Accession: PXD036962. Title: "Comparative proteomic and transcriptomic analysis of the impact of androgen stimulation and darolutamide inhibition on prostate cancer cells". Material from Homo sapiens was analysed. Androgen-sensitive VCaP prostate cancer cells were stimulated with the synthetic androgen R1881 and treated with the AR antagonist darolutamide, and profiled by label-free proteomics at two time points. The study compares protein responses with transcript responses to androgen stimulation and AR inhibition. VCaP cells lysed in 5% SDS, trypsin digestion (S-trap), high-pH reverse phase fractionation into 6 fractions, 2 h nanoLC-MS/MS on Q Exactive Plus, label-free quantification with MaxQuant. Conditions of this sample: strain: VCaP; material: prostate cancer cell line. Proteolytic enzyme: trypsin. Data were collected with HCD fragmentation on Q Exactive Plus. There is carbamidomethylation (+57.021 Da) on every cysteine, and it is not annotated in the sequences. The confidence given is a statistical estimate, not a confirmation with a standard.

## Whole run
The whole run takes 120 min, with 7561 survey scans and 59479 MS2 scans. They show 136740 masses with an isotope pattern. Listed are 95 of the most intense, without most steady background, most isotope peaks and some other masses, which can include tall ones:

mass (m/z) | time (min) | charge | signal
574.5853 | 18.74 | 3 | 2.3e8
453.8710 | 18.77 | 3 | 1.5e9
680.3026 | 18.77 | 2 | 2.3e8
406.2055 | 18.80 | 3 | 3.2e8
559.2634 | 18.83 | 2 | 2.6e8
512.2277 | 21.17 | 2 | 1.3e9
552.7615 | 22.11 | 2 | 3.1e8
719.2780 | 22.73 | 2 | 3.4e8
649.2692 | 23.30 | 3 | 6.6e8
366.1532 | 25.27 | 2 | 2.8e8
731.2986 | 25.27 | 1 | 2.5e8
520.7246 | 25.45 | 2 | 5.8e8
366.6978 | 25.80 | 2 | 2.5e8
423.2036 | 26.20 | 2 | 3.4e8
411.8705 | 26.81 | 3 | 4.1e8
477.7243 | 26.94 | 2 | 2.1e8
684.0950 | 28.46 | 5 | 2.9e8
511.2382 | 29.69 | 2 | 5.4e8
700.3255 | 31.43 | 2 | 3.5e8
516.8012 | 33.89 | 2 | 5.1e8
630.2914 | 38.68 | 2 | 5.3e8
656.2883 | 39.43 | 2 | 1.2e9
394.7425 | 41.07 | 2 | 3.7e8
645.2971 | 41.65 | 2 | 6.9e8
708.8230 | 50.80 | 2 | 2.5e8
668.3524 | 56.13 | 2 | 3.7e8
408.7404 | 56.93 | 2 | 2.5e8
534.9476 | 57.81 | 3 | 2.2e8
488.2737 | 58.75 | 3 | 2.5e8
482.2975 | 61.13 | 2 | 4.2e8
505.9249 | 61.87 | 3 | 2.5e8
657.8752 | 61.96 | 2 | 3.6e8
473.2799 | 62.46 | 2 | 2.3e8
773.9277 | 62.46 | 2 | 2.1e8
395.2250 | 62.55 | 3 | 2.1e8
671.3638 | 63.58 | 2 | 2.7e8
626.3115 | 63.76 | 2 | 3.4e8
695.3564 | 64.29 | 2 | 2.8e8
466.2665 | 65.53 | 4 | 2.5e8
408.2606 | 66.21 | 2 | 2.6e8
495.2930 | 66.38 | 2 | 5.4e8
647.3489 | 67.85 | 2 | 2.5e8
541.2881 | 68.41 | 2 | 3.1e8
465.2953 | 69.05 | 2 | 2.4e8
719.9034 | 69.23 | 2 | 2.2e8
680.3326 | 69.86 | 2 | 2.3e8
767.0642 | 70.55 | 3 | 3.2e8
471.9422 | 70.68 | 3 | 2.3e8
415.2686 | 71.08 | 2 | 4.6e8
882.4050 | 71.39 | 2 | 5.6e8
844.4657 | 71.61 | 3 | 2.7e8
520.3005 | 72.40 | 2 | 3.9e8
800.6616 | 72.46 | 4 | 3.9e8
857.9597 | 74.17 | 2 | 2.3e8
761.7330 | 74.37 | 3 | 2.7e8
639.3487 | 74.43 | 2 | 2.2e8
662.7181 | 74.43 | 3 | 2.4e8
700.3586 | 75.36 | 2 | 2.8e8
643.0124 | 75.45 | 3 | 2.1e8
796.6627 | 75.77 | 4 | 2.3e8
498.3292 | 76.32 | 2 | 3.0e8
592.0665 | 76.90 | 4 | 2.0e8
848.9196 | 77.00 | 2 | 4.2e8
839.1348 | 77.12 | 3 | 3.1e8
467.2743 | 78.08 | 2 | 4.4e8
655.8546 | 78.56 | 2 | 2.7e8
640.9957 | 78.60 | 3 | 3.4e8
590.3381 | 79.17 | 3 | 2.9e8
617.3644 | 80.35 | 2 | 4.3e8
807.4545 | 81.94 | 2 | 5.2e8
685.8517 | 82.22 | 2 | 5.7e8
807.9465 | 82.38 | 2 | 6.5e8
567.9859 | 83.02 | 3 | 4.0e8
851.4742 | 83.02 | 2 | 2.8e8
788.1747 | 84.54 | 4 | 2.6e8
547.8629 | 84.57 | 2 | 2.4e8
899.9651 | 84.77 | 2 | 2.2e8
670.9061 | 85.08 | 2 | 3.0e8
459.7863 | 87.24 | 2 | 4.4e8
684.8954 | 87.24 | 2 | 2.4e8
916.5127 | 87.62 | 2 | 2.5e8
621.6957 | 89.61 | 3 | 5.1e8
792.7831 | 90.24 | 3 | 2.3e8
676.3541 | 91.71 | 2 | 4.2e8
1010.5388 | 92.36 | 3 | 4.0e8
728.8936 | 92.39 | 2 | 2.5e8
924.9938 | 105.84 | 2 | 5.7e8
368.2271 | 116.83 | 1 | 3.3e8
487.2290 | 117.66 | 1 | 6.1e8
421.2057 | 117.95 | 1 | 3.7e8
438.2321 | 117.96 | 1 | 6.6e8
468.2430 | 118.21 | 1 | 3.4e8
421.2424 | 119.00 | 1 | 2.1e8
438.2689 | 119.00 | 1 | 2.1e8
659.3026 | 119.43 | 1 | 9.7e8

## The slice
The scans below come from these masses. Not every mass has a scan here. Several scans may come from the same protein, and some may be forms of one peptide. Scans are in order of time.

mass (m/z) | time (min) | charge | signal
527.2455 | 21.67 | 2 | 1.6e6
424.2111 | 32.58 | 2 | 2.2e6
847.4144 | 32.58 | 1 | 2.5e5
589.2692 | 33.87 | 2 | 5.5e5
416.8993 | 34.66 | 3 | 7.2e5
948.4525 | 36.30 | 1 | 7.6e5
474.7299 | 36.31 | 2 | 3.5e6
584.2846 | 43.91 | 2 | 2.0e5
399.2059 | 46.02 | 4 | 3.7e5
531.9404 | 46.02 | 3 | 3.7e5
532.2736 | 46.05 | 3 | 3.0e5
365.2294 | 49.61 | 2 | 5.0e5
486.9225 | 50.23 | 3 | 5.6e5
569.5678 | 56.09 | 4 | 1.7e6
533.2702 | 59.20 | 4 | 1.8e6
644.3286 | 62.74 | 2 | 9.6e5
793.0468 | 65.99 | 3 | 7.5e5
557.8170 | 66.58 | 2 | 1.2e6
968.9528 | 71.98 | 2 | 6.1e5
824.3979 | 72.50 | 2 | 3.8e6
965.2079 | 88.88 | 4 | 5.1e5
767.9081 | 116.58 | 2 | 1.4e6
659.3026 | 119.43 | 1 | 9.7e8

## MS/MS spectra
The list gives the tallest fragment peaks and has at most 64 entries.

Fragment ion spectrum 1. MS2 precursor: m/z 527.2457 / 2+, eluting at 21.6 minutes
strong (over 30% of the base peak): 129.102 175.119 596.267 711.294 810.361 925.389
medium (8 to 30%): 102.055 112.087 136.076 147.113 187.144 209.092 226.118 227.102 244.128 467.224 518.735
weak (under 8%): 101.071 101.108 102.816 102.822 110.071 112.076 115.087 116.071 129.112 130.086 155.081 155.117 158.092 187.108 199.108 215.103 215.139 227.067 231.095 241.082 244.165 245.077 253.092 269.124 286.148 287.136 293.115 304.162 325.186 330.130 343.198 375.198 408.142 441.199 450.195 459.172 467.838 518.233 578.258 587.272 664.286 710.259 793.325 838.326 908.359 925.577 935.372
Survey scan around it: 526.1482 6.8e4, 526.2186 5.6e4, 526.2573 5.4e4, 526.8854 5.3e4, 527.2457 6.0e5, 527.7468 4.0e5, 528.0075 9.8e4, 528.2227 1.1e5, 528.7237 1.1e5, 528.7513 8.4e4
Sequence: KDVDEYER
Est. probability: 99%
Other possibilities: none
Assigned peaks:
101.108 a1
102.055 imm. E
112.087 imm. R-NH3
129.112 imm. R
136.076 imm. Y
158.092 y1-NH3
175.119 y1
187.108 int. DV-CO
215.103 int. DV
226.118 b2-H2O
227.067 int. DE-H2O
227.102 b2-NH3
244.128 b2
245.077 int. DE
286.148 y2-H2O
287.136 y2-NH3
293.115 int. EY
304.162 y2
325.186 b3-H2O
330.130 int. DVD
343.198 b3
408.142 int. DEY
441.199 b4-NH3
450.195 y3-NH3
459.172 int. DVDE
467.224 y3
518.735 p-NH3++
578.258 y4-H2O
587.272 b5
596.267 y4
711.294 y5
810.361 y6
908.359 y7-NH3
925.389 y7

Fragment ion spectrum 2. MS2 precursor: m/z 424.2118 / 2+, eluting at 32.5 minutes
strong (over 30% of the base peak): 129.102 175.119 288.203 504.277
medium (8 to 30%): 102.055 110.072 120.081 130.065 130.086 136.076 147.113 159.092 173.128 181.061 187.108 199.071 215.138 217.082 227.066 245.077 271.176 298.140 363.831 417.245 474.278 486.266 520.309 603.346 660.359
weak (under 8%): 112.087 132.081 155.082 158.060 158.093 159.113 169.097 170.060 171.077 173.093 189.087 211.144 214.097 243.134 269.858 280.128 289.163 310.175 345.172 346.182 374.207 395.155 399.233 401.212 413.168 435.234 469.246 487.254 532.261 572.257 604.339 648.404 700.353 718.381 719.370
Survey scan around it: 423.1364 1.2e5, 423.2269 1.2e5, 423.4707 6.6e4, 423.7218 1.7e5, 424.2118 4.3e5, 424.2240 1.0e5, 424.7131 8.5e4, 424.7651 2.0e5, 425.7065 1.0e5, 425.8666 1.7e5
Sequence: EDVSELR
Est. probability: 99%
Other possibilities: none
Assigned peaks:
102.055 a1
112.087 imm. R-NH3
158.093 y1-NH3
159.113 int. VS-CO
169.097 int. VS-H2O
175.119 y1
187.108 int. VS
215.138 int. EL-CO
217.082 a2
227.066 b2-H2O
243.134 int. EL
245.077 b2
271.176 y2-NH3
288.203 y2
399.233 y3-H2O
413.168 b4-H2O
417.245 y3
486.266 y4-H2O
487.254 y4-NH3
504.277 y4
603.346 y5

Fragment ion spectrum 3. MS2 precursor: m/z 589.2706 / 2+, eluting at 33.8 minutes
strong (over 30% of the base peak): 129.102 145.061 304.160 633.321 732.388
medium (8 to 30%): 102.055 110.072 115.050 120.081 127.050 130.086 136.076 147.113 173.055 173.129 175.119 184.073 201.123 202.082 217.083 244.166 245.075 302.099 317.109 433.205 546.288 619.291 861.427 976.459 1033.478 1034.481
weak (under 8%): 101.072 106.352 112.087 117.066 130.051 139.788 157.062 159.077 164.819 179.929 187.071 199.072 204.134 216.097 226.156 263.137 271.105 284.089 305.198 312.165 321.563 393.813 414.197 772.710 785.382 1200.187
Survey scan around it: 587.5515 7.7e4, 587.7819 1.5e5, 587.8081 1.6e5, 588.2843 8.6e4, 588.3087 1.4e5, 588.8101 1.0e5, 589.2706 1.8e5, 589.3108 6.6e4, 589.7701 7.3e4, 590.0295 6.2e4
Sequence: SGGN[Deamidated]EVSIEER
Est. probability: 99%
Other possibilities: none
Assigned peaks:
102.055 imm. E
112.087 imm. R-NH3
115.050 int. GG
117.066 a2
127.050 b2-H2O
145.061 b2
173.055 int. GN[Deamidated]
173.129 int. SI-CO
175.119 y1
184.073 b3-H2O
201.123 int. SI
202.082 b3
217.083 int. N[Deamidated]E-CO
245.075 int. N[Deamidated]E
284.089 int. GN[Deamidated]E-H2O
302.099 int. GN[Deamidated]E
304.160 y2
317.109 b4
433.205 y3
546.288 y4
633.321 y5
732.388 y6
861.427 y7
976.459 y8
1033.478 y9
1034.481 y9 M+1

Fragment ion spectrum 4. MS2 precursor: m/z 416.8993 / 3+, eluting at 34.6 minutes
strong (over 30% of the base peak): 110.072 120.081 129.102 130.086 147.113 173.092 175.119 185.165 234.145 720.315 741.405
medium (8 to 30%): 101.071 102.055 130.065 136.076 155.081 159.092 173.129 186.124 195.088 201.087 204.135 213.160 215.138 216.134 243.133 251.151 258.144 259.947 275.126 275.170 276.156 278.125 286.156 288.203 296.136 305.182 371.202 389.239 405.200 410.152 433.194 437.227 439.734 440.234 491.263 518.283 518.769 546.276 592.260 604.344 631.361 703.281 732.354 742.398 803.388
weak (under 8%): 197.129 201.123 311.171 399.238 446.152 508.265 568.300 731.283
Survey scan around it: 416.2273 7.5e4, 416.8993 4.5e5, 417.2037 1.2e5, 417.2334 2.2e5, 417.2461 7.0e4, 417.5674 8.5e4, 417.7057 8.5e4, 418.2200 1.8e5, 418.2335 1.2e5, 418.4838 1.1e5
Sequence: LVTGHHLWASK
Est. probability: 99%
Other possibilities: none
Assigned peaks:
110.072 imm. H
129.102 y1-H2O
130.086 y1-NH3
147.113 y1
159.092 imm. W
185.165 a2
213.160 b2
216.134 y2-H2O
234.145 y2
258.144 int. VTG
278.125 int. TGH-H2O
296.136 int. TGH
305.182 y3
371.202 y6++
433.194 int. TGHH
437.227 int. HLW
439.734 y7++
491.263 y4
508.265 int. HLWA
518.769 y9++
568.300 y10++
604.344 y5
741.405 y6

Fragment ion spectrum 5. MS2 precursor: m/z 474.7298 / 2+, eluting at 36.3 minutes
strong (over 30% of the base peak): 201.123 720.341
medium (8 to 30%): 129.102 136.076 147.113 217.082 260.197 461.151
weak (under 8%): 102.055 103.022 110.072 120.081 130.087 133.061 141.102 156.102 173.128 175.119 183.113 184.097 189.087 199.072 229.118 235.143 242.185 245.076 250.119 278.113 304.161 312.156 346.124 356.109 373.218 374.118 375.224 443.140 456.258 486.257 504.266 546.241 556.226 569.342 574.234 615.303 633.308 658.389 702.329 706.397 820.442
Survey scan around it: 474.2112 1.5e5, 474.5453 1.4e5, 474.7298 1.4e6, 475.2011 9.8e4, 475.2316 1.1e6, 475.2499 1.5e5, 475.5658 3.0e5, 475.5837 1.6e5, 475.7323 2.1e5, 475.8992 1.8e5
Sequence: DISEEDIK
Est. probability: 99%
Other possibilities: none
Assigned peaks:
102.055 imm. E
129.102 y1-H2O
130.087 y1-NH3
147.113 y1
189.087 int. SE-CO
199.072 int. SE-H2O
201.123 a2
217.082 int. SE
229.118 b2
242.185 y2-H2O
245.076 int. ED
260.197 y2
346.124 int. SEE
356.109 int. EED-H2O
374.118 int. EED
375.224 y3
461.151 int. SEED
486.257 y4-H2O
504.266 y4
546.241 a5
556.226 b5-H2O
574.234 b5
615.303 y5-H2O
633.308 y5
702.329 y6-H2O
720.341 y6

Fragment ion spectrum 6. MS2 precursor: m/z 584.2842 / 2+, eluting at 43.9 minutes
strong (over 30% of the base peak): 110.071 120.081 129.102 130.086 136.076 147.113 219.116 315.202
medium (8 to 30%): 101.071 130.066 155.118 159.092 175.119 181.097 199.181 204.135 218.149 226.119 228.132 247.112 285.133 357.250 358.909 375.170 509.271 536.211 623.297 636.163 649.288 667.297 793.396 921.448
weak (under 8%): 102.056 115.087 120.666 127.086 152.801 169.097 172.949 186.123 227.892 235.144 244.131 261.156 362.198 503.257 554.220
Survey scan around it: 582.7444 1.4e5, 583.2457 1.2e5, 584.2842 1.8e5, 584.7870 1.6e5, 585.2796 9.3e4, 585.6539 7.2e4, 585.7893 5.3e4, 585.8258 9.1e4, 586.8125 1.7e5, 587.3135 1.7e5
Sequence: M[Oxidation]VQFHFTNK
Est. probability: 99%
Other possibilities: none
Assigned peaks:
101.071 imm. Q
110.071 imm. H
120.081 imm. F
129.102 y1-H2O
130.086 y1-NH3
147.113 y1
219.116 a2
244.131 y2-NH3
247.112 b2
261.156 y2
362.198 y3
375.170 b3
509.271 y4
793.396 y6
921.448 y7

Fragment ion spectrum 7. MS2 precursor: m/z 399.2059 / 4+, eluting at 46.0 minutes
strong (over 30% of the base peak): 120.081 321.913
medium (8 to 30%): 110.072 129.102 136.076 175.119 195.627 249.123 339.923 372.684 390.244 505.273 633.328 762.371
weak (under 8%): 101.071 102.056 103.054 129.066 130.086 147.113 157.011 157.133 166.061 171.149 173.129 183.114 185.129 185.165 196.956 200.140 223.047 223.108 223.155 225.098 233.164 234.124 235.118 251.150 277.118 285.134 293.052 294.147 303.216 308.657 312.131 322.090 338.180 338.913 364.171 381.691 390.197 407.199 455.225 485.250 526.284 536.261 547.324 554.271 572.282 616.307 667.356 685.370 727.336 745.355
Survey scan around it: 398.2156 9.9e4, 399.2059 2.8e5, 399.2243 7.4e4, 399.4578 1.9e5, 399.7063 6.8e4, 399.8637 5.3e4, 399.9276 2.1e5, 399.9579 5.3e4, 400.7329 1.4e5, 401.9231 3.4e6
Sequence: FLHSSIFEQDSKR
Est. probability: 99%
Other possibilities: none
Assigned peaks:
101.071 imm. Q
102.056 imm. E
110.072 imm. H
120.081 imm. F
175.119 y1
195.627 y3++
223.155 int. LH-CO
225.098 int. HS
233.164 a2
234.124 b4-H2O++
249.123 int. FE-CO
251.150 int. LH
277.118 int. FE
303.216 y2
308.657 y5-NH3++
312.131 int. HSS
338.180 int. LHS
372.684 y6-H2O++
381.691 y6++
390.244 y3
455.225 y7++
485.250 b4
505.273 y4
536.261 b9-H2O++
554.271 b5-H2O
572.282 b5
616.307 y5-NH3
633.328 y5
667.356 b6-H2O
685.370 b6
745.355 y6-NH3
762.371 y6

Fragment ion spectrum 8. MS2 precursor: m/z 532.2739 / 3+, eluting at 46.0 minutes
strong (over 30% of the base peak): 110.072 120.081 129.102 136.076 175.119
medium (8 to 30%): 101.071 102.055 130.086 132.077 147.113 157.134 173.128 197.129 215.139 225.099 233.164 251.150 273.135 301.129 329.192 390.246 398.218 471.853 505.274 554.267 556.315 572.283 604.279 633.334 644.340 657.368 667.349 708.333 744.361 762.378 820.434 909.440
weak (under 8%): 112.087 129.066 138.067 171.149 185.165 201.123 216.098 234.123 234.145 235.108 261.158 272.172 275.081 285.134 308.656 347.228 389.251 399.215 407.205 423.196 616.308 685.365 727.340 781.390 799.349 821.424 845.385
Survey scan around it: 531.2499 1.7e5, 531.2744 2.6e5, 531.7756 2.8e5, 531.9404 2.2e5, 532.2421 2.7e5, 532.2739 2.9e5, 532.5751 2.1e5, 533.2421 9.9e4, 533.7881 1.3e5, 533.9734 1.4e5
Sequence: FLHSSIFEQDSKR selected as M+1
Est. probability: 99%
Other possibilities: none
Assigned peaks:
101.071 imm. Q
102.055 imm. E
110.072 imm. H
112.087 imm. R-NH3
120.081 imm. F
173.128 int. SI-CO
175.119 y1
201.123 int. SI
225.099 int. HS
233.164 a2
234.123 b4-H2O++
251.150 int. LH
261.158 b2
308.656 y5-NH3++
390.246 y3
398.218 b3
505.274 y4
554.267 b5-H2O
572.283 b5
616.308 y5-NH3
633.334 y5
657.368 a6
667.349 b6-H2O
685.365 b6
744.361 y6-H2O
762.378 y6
909.440 y7

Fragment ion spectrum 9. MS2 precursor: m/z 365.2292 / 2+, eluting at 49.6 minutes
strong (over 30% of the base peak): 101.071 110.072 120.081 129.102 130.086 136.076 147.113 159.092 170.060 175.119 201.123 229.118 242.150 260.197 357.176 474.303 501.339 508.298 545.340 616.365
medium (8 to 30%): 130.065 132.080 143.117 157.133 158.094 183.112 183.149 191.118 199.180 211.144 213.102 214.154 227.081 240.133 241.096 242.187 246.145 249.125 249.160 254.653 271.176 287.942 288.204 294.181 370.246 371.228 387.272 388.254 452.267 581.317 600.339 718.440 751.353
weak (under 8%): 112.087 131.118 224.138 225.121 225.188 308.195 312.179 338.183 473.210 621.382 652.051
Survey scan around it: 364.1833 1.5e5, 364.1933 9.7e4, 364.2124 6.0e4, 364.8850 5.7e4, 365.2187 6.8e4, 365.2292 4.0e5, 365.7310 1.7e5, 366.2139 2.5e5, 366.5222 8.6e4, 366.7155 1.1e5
Sequence: unassigned

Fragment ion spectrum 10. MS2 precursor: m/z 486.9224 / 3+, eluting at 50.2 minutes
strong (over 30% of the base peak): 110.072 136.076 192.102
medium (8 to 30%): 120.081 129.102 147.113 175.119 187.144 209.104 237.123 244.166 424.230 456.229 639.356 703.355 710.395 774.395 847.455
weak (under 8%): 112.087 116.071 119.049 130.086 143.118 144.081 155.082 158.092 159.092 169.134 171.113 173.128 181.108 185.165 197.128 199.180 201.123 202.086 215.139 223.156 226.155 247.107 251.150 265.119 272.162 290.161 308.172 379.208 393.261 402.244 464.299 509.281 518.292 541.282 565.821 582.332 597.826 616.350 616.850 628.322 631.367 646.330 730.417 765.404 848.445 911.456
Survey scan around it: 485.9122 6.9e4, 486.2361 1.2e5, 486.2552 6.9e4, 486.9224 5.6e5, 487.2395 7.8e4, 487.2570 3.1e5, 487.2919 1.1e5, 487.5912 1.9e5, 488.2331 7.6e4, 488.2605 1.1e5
Sequence: YTLGLHAGPM[Oxidation]NLR
Est. probability: 99%
Other possibilities: none
Assigned peaks:
110.072 imm. H
112.087 imm. R-NH3
136.076 imm. Y
143.118 int. LG-CO
155.082 int. GP
158.092 y1-NH3
171.113 int. LG
175.119 y1
181.108 int. HA-CO
187.144 int. TL-CO
197.128 int. TL-H2O
209.104 int. HA
215.139 int. TL
223.156 int. LH-CO
237.123 a2
247.107 b2-H2O
251.150 int. LH
265.119 b2
272.162 int. TLG
308.172 int. GLH
379.208 int. GLHA
402.244 y3
424.230 y8-CH4SO++
456.229 y8++
509.281 y10-CH4SO++
541.282 y10++
565.821 y11-CH4SO++
582.332 y5-CH4SO
597.826 y11++
639.356 y6-CH4SO
646.330 y5
703.355 y6
710.395 y7-CH4SO
774.395 y7
847.455 y8-CH4SO
911.456 y8

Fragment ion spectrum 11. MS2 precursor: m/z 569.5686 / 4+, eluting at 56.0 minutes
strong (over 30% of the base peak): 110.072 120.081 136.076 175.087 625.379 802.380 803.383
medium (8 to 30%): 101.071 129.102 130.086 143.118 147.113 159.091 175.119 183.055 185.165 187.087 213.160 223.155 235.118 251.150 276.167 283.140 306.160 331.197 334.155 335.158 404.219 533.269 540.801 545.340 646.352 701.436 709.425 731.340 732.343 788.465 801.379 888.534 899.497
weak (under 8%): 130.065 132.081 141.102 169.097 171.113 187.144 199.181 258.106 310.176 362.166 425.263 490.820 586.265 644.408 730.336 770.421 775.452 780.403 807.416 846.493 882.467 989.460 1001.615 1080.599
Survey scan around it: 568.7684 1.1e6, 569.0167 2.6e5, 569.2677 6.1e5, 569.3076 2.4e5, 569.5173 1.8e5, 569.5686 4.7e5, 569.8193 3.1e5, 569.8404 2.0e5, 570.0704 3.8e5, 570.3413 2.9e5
Sequence: VLQPANLGSTLTPHHPPALPSK
Est. probability: 90%
Other possibilities: none
Assigned peaks:
101.071 imm. Q
110.072 imm. H
129.102 y1-H2O
130.086 y1-NH3
147.113 y1
185.165 a2
213.160 b2
283.140 int. PAN
331.197 y3
540.801 y10++
709.425 y7
770.421 y15++
775.452 b8-H2O
1080.599 y10

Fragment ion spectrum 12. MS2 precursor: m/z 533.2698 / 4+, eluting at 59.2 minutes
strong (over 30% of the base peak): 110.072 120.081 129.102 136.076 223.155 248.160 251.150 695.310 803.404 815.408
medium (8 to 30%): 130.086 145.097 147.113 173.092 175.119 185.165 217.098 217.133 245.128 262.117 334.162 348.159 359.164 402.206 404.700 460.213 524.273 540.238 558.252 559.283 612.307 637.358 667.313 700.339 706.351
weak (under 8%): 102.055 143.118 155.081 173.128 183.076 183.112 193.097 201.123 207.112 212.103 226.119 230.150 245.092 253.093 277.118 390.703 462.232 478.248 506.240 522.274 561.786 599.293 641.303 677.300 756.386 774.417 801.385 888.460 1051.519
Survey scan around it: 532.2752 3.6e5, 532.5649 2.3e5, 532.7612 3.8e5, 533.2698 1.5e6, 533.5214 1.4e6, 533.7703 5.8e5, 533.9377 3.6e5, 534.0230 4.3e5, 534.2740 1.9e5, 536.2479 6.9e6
Sequence: [Formyl]-TANKDHLVTAYNHLFETK
Est. probability: 60%
Other possibilities: something else - 40%
Assigned peaks:
102.055 a1
110.072 imm. H
120.081 imm. F
129.102 y1-H2O
130.086 y1-NH3
136.076 imm. Y
147.113 y1
173.092 a2
173.128 int. VT-CO
183.076 b2-H2O
183.112 int. VT-H2O
201.123 int. VT
223.155 int. HL-CO
230.150 y2-H2O
248.160 y2
251.150 int. HL
253.093 int. DH
277.118 int. FE
348.159 b6++
404.700 b7++
524.273 y4
540.238 b5-H2O
558.252 b5
561.786 y9++
612.307 y10++
637.358 y5
667.313 a6
677.300 b6-H2O
695.310 b6
774.417 y6
888.460 y7
1051.519 y8

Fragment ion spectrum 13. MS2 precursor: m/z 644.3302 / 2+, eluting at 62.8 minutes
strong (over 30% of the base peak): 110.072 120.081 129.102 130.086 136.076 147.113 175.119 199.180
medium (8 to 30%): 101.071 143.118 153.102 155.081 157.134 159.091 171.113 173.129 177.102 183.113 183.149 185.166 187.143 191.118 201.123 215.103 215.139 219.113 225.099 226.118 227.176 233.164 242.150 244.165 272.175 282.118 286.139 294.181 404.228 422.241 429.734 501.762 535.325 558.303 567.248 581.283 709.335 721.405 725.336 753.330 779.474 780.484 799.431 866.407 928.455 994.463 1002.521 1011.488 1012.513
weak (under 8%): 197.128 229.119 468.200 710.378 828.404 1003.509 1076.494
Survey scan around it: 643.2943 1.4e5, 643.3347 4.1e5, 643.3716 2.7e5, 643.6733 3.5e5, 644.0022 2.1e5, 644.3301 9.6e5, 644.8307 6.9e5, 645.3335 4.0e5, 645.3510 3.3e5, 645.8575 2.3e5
Sequence: GDIGSHWLQFK
Est. probability: 99%
Other possibilities: none
Assigned peaks:
101.071 imm. Q
110.072 imm. H
120.081 imm. F
129.102 y1-H2O
130.086 y1-NH3
143.118 int. IG-CO
147.113 y1
159.091 imm. W
171.113 int. IG
201.123 int. DI-CO
225.099 int. SH
229.119 int. DI
242.150 int. LQ
282.118 int. GSH
286.139 b3
294.181 y2
404.228 y3-H2O
422.241 y3
429.734 y6++
468.200 int. GSHW
501.762 y8++
535.325 y4
558.303 y9++
567.248 b6
721.405 y5
725.336 a7
753.330 b7
866.407 b8
928.455 y7-NH3
994.463 b9
1002.521 y8

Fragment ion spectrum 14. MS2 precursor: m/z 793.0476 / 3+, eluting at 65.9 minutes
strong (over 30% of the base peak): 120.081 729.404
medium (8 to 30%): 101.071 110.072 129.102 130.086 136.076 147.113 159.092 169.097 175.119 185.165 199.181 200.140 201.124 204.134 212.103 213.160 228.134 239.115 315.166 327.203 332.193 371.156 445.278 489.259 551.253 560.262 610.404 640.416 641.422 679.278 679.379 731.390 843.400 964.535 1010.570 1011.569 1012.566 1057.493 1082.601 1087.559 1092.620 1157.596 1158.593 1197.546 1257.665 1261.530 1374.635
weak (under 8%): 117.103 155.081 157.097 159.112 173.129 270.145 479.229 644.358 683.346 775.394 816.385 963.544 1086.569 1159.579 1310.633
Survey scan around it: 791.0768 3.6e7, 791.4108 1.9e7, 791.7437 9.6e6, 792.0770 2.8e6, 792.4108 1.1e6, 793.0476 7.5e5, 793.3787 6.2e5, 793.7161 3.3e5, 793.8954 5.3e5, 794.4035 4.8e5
Sequence: HTIHIGSGGGSDM[Oxidation]FGDISFLQGK
Est. probability: 90%
Other possibilities: none
Assigned peaks:
101.071 imm. Q
110.072 imm. H
120.081 imm. F
129.102 y1-H2O
130.086 y1-NH3
147.113 y1
204.134 y2
239.115 b2
315.166 y3-NH3
332.193 y3
445.278 y4
489.259 b4
551.253 b12-H2O++
560.262 b12++
679.379 y6
816.385 y16++

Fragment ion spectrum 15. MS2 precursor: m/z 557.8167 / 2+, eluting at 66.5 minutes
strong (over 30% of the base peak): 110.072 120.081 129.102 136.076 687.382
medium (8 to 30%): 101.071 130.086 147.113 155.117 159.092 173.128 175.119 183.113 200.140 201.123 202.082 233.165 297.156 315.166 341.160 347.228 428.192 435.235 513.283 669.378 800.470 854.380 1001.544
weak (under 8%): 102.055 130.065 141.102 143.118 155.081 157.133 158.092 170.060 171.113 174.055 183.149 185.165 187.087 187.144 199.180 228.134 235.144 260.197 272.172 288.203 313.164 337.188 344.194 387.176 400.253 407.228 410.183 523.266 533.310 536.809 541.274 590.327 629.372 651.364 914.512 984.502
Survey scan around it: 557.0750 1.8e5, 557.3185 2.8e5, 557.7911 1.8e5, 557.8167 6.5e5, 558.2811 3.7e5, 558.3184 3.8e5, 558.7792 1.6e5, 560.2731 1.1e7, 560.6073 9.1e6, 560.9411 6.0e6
Sequence: LSNLPGWSLK
Est. probability: 99%
Other possibilities: none
Assigned peaks:
129.102 y1-H2O
130.086 y1-NH3
147.113 y1
155.081 int. PG
159.092 imm. W
173.128 a2
183.113 b2-H2O
200.140 int. NL-CO
201.123 b2
202.082 int. SN
228.134 int. NL
260.197 y2
297.156 b3-H2O
315.166 b3
341.160 int. PGW
344.194 y6++
347.228 y3
428.192 int. PGWS
533.310 y4
541.274 int. PGWSL
590.327 y5
669.378 y6-H2O
687.382 y6
800.470 y7
914.512 y8
1001.544 y9

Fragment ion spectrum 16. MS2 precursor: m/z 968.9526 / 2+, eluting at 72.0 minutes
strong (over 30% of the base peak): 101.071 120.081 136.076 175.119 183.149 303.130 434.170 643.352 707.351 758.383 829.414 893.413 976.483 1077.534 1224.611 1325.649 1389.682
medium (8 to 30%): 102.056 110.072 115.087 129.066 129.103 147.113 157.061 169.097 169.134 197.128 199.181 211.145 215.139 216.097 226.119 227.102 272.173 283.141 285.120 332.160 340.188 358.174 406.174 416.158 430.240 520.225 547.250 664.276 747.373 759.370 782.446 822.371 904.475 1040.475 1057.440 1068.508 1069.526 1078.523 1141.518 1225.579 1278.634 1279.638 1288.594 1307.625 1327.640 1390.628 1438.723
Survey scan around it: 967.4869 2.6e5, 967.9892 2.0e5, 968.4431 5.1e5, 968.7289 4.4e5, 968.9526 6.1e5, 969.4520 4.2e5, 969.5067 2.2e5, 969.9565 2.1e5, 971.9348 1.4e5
Sequence: SSQMITFTFAN[Deamidated]GGVATM[Oxidation]R selected as M+1
Est. probability: 45%
Other possibilities: something else - 55%
Assigned peaks:
101.071 imm. Q
120.081 imm. F
157.061 b2-H2O
175.119 y1
285.120 b3-H2O
303.130 b3
406.174 y3-NH3
416.158 b4-H2O
430.240 y4-CH4SO
434.170 b4
547.250 b5
643.352 y7-CH4SO
707.351 y7
822.371 y8
829.414 y9-CH4SO
893.413 y9
976.483 y10-CH4SO
1040.475 y10
1077.534 y11-CH4SO
1141.518 y11
1288.594 y12
1325.649 y13-CH4SO
1438.723 y14-CH4SO

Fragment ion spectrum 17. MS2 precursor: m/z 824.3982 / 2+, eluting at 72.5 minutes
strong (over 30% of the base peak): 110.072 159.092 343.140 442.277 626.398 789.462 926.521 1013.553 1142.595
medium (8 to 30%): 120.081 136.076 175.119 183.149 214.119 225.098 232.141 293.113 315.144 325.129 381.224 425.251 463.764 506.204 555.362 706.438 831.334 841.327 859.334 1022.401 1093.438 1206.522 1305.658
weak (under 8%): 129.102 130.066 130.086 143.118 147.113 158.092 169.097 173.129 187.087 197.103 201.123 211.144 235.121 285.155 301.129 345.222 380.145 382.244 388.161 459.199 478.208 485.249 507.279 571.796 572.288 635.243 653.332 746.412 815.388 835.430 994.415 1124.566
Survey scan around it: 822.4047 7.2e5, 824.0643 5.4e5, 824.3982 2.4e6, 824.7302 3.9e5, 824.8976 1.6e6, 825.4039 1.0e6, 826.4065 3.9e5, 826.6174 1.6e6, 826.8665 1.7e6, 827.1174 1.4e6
Sequence: [Formyl]-QWYESHYALPLGR
Est. probability: 90%
Other possibilities: none
Assigned peaks:
110.072 imm. H
136.076 imm. Y
158.092 y1-NH3
159.092 imm. W
175.119 y1
183.149 int. LP-CO
197.103 int. SH-CO
211.144 int. LP
225.098 int. SH
232.141 y2
293.113 int. YE
301.129 int. HY
315.144 a2
325.129 b2-H2O
343.140 b2
345.222 y3
380.145 int. YES
388.161 int. SHY
425.251 y4-NH3
442.277 y4
459.199 int. SHYA
463.764 y8++
478.208 a3
485.249 int. HYAL
506.204 b3
507.279 y9++
555.362 y5
571.796 y10++
626.398 y6
635.243 b4
653.332 y11++
789.462 y7
815.388 p-H2O++
841.327 b6-H2O
859.334 b6
926.521 y8
1013.553 y9
1022.401 b7
1093.438 b8
1142.595 y10
1206.522 b9
1305.658 y11

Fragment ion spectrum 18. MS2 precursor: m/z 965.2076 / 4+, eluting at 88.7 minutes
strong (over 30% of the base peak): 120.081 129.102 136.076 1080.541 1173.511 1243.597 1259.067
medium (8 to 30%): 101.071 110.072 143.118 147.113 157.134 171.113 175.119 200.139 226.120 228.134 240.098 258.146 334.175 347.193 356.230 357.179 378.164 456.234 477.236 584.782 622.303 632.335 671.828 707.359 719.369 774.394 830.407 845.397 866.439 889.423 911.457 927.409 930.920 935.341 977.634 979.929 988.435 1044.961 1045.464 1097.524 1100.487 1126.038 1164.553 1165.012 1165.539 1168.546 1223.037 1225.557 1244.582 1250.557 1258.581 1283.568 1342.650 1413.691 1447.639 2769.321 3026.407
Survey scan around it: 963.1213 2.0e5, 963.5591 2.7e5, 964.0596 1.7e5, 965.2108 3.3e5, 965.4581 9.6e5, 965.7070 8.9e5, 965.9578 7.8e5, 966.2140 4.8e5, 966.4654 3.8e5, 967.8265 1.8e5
Sequence: KNIFESFVDYVAVEQLDGDNKYDAGEHGLQEAEK
Est. probability: 99%
Other possibilities: none
Assigned peaks:
101.071 imm. Q
110.072 imm. H
120.081 imm. F
129.102 y1-H2O
136.076 imm. Y
143.118 int. VA-CO
147.113 y1
171.113 int. VA
200.139 int. NI-CO
226.120 b2-NH3
228.134 int. NI
258.146 y2-H2O
334.175 int. SFV
347.193 y3
356.230 b3
357.179 int. VEQ
378.164 int. VDY
456.234 y8++
477.236 int. IFES
584.782 y11++
622.303 b10++
632.335 b5
671.828 b11++
707.359 b12++
719.369 b6
774.394 y7
866.439 b7
911.457 y8
930.920 y17++
979.929 y18-NH3++
988.435 y18++
1044.961 y19++
1045.464 y19++ M+1
1080.541 b9
1097.524 y10
1100.487 y20-NH3++
1165.012 y21-NH3++
1168.546 y11
1173.511 y21++
1243.597 b10
1258.581 y23++
1283.568 y12
1342.650 b11
1413.691 b12

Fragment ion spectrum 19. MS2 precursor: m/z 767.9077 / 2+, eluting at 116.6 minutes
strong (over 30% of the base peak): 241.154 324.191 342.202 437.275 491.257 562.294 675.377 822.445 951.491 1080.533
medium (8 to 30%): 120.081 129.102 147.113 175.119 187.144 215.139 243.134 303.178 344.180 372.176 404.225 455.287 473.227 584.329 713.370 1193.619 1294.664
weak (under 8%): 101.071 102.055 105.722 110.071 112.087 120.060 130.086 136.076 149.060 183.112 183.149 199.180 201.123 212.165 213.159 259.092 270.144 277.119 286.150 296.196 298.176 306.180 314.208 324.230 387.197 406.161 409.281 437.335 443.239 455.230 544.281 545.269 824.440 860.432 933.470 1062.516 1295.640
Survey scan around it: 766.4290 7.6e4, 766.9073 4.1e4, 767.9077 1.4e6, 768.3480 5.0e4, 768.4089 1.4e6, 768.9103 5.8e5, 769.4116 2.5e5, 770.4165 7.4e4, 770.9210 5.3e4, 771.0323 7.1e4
Sequence: [Formyl]-LVTLEEFLASTQR
Est. probability: 90%
Other possibilities: none
Assigned peaks:
101.071 imm. Q
102.055 imm. E
112.087 imm. R-NH3
120.081 imm. F
175.119 y1
183.112 int. VT-H2O
187.144 int. TL-CO
201.123 int. VT
213.159 a2
215.139 int. TL
241.154 b2
243.134 int. LE
259.092 int. EE
277.119 int. EF
286.150 y2-NH3
303.178 y2
314.208 a3
324.191 b3-H2O
342.202 b3
344.180 int. TLE
372.176 int. LEE
387.197 y3-NH3
404.225 y3
406.161 int. EEF
437.275 b4-H2O
455.287 b4
473.227 int. TLEE
491.257 y4
544.281 y5-H2O
545.269 y5-NH3
562.294 y5
584.329 b5
675.377 y6
713.370 b6
822.445 y7
860.432 b7
951.491 y8
1062.516 y9-H2O
1080.533 y9
1193.619 y10
1294.664 y11

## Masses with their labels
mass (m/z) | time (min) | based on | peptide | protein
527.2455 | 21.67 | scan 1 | KDVDEYER | SPEN
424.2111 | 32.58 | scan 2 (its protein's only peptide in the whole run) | EDVSELR | MED28 (rests on one peptide)
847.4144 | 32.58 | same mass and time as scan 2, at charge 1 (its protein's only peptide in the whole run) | EDVSELR | MED28 (rests on one peptide)
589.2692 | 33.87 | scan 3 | SGGN[Deamidated]EVSIEER | WDR43
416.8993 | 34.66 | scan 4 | LVTGHHLWASK | CDK5RAP2
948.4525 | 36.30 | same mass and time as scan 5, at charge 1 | DISEEDIK | PEX1
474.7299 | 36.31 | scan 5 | DISEEDIK | PEX1
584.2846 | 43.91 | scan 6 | M[Oxidation]VQFHFTNK | MED25
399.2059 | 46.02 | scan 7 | FLHSSIFEQDSKR | SPEN
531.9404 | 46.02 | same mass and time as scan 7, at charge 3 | FLHSSIFEQDSKR | SPEN
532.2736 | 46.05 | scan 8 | FLHSSIFEQDSKR selected as M+1 | SPEN
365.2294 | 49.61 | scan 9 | unknown | -
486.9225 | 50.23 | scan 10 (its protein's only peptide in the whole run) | YTLGLHAGPM[Oxidation]NLR | TMEM177 (rests on one peptide)
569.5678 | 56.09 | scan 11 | VLQPANLGSTLTPHHPPALPSK | SPEN
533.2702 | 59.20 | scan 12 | [Formyl]-TANKDHLVTAYNHLFETK (uncertain) | FKBP3, if the peptide is right
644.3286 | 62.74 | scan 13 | GDIGSHWLQFK | URGCP
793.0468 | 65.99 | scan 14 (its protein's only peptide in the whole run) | HTIHIGSGGGSDM[Oxidation]FGDISFLQGK | CDC42EP2 (rests on one peptide)
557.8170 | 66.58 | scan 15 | LSNLPGWSLK | INTS9
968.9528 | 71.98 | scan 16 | SSQMITFTFAN[Deamidated]GGVATM[Oxidation]R selected as M+1 (only a guess) | PGM2, if the peptide is right
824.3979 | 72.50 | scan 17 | [Formyl]-QWYESHYALPLGR | RPS8
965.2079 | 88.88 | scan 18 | KNIFESFVDYVAVEQLDGDNKYDAGEHGLQEAEK | USP7
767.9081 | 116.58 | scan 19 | [Formyl]-LVTLEEFLASTQR | NUCB1
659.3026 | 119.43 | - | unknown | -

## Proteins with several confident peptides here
- Scans 1, 7, 8 and 11: 3 peptides of Msx2-interacting protein (SPEN, Q96T58). These scans cover residues 1197-1204, 1530-1542 and 2972-2993 of its 3664 residues.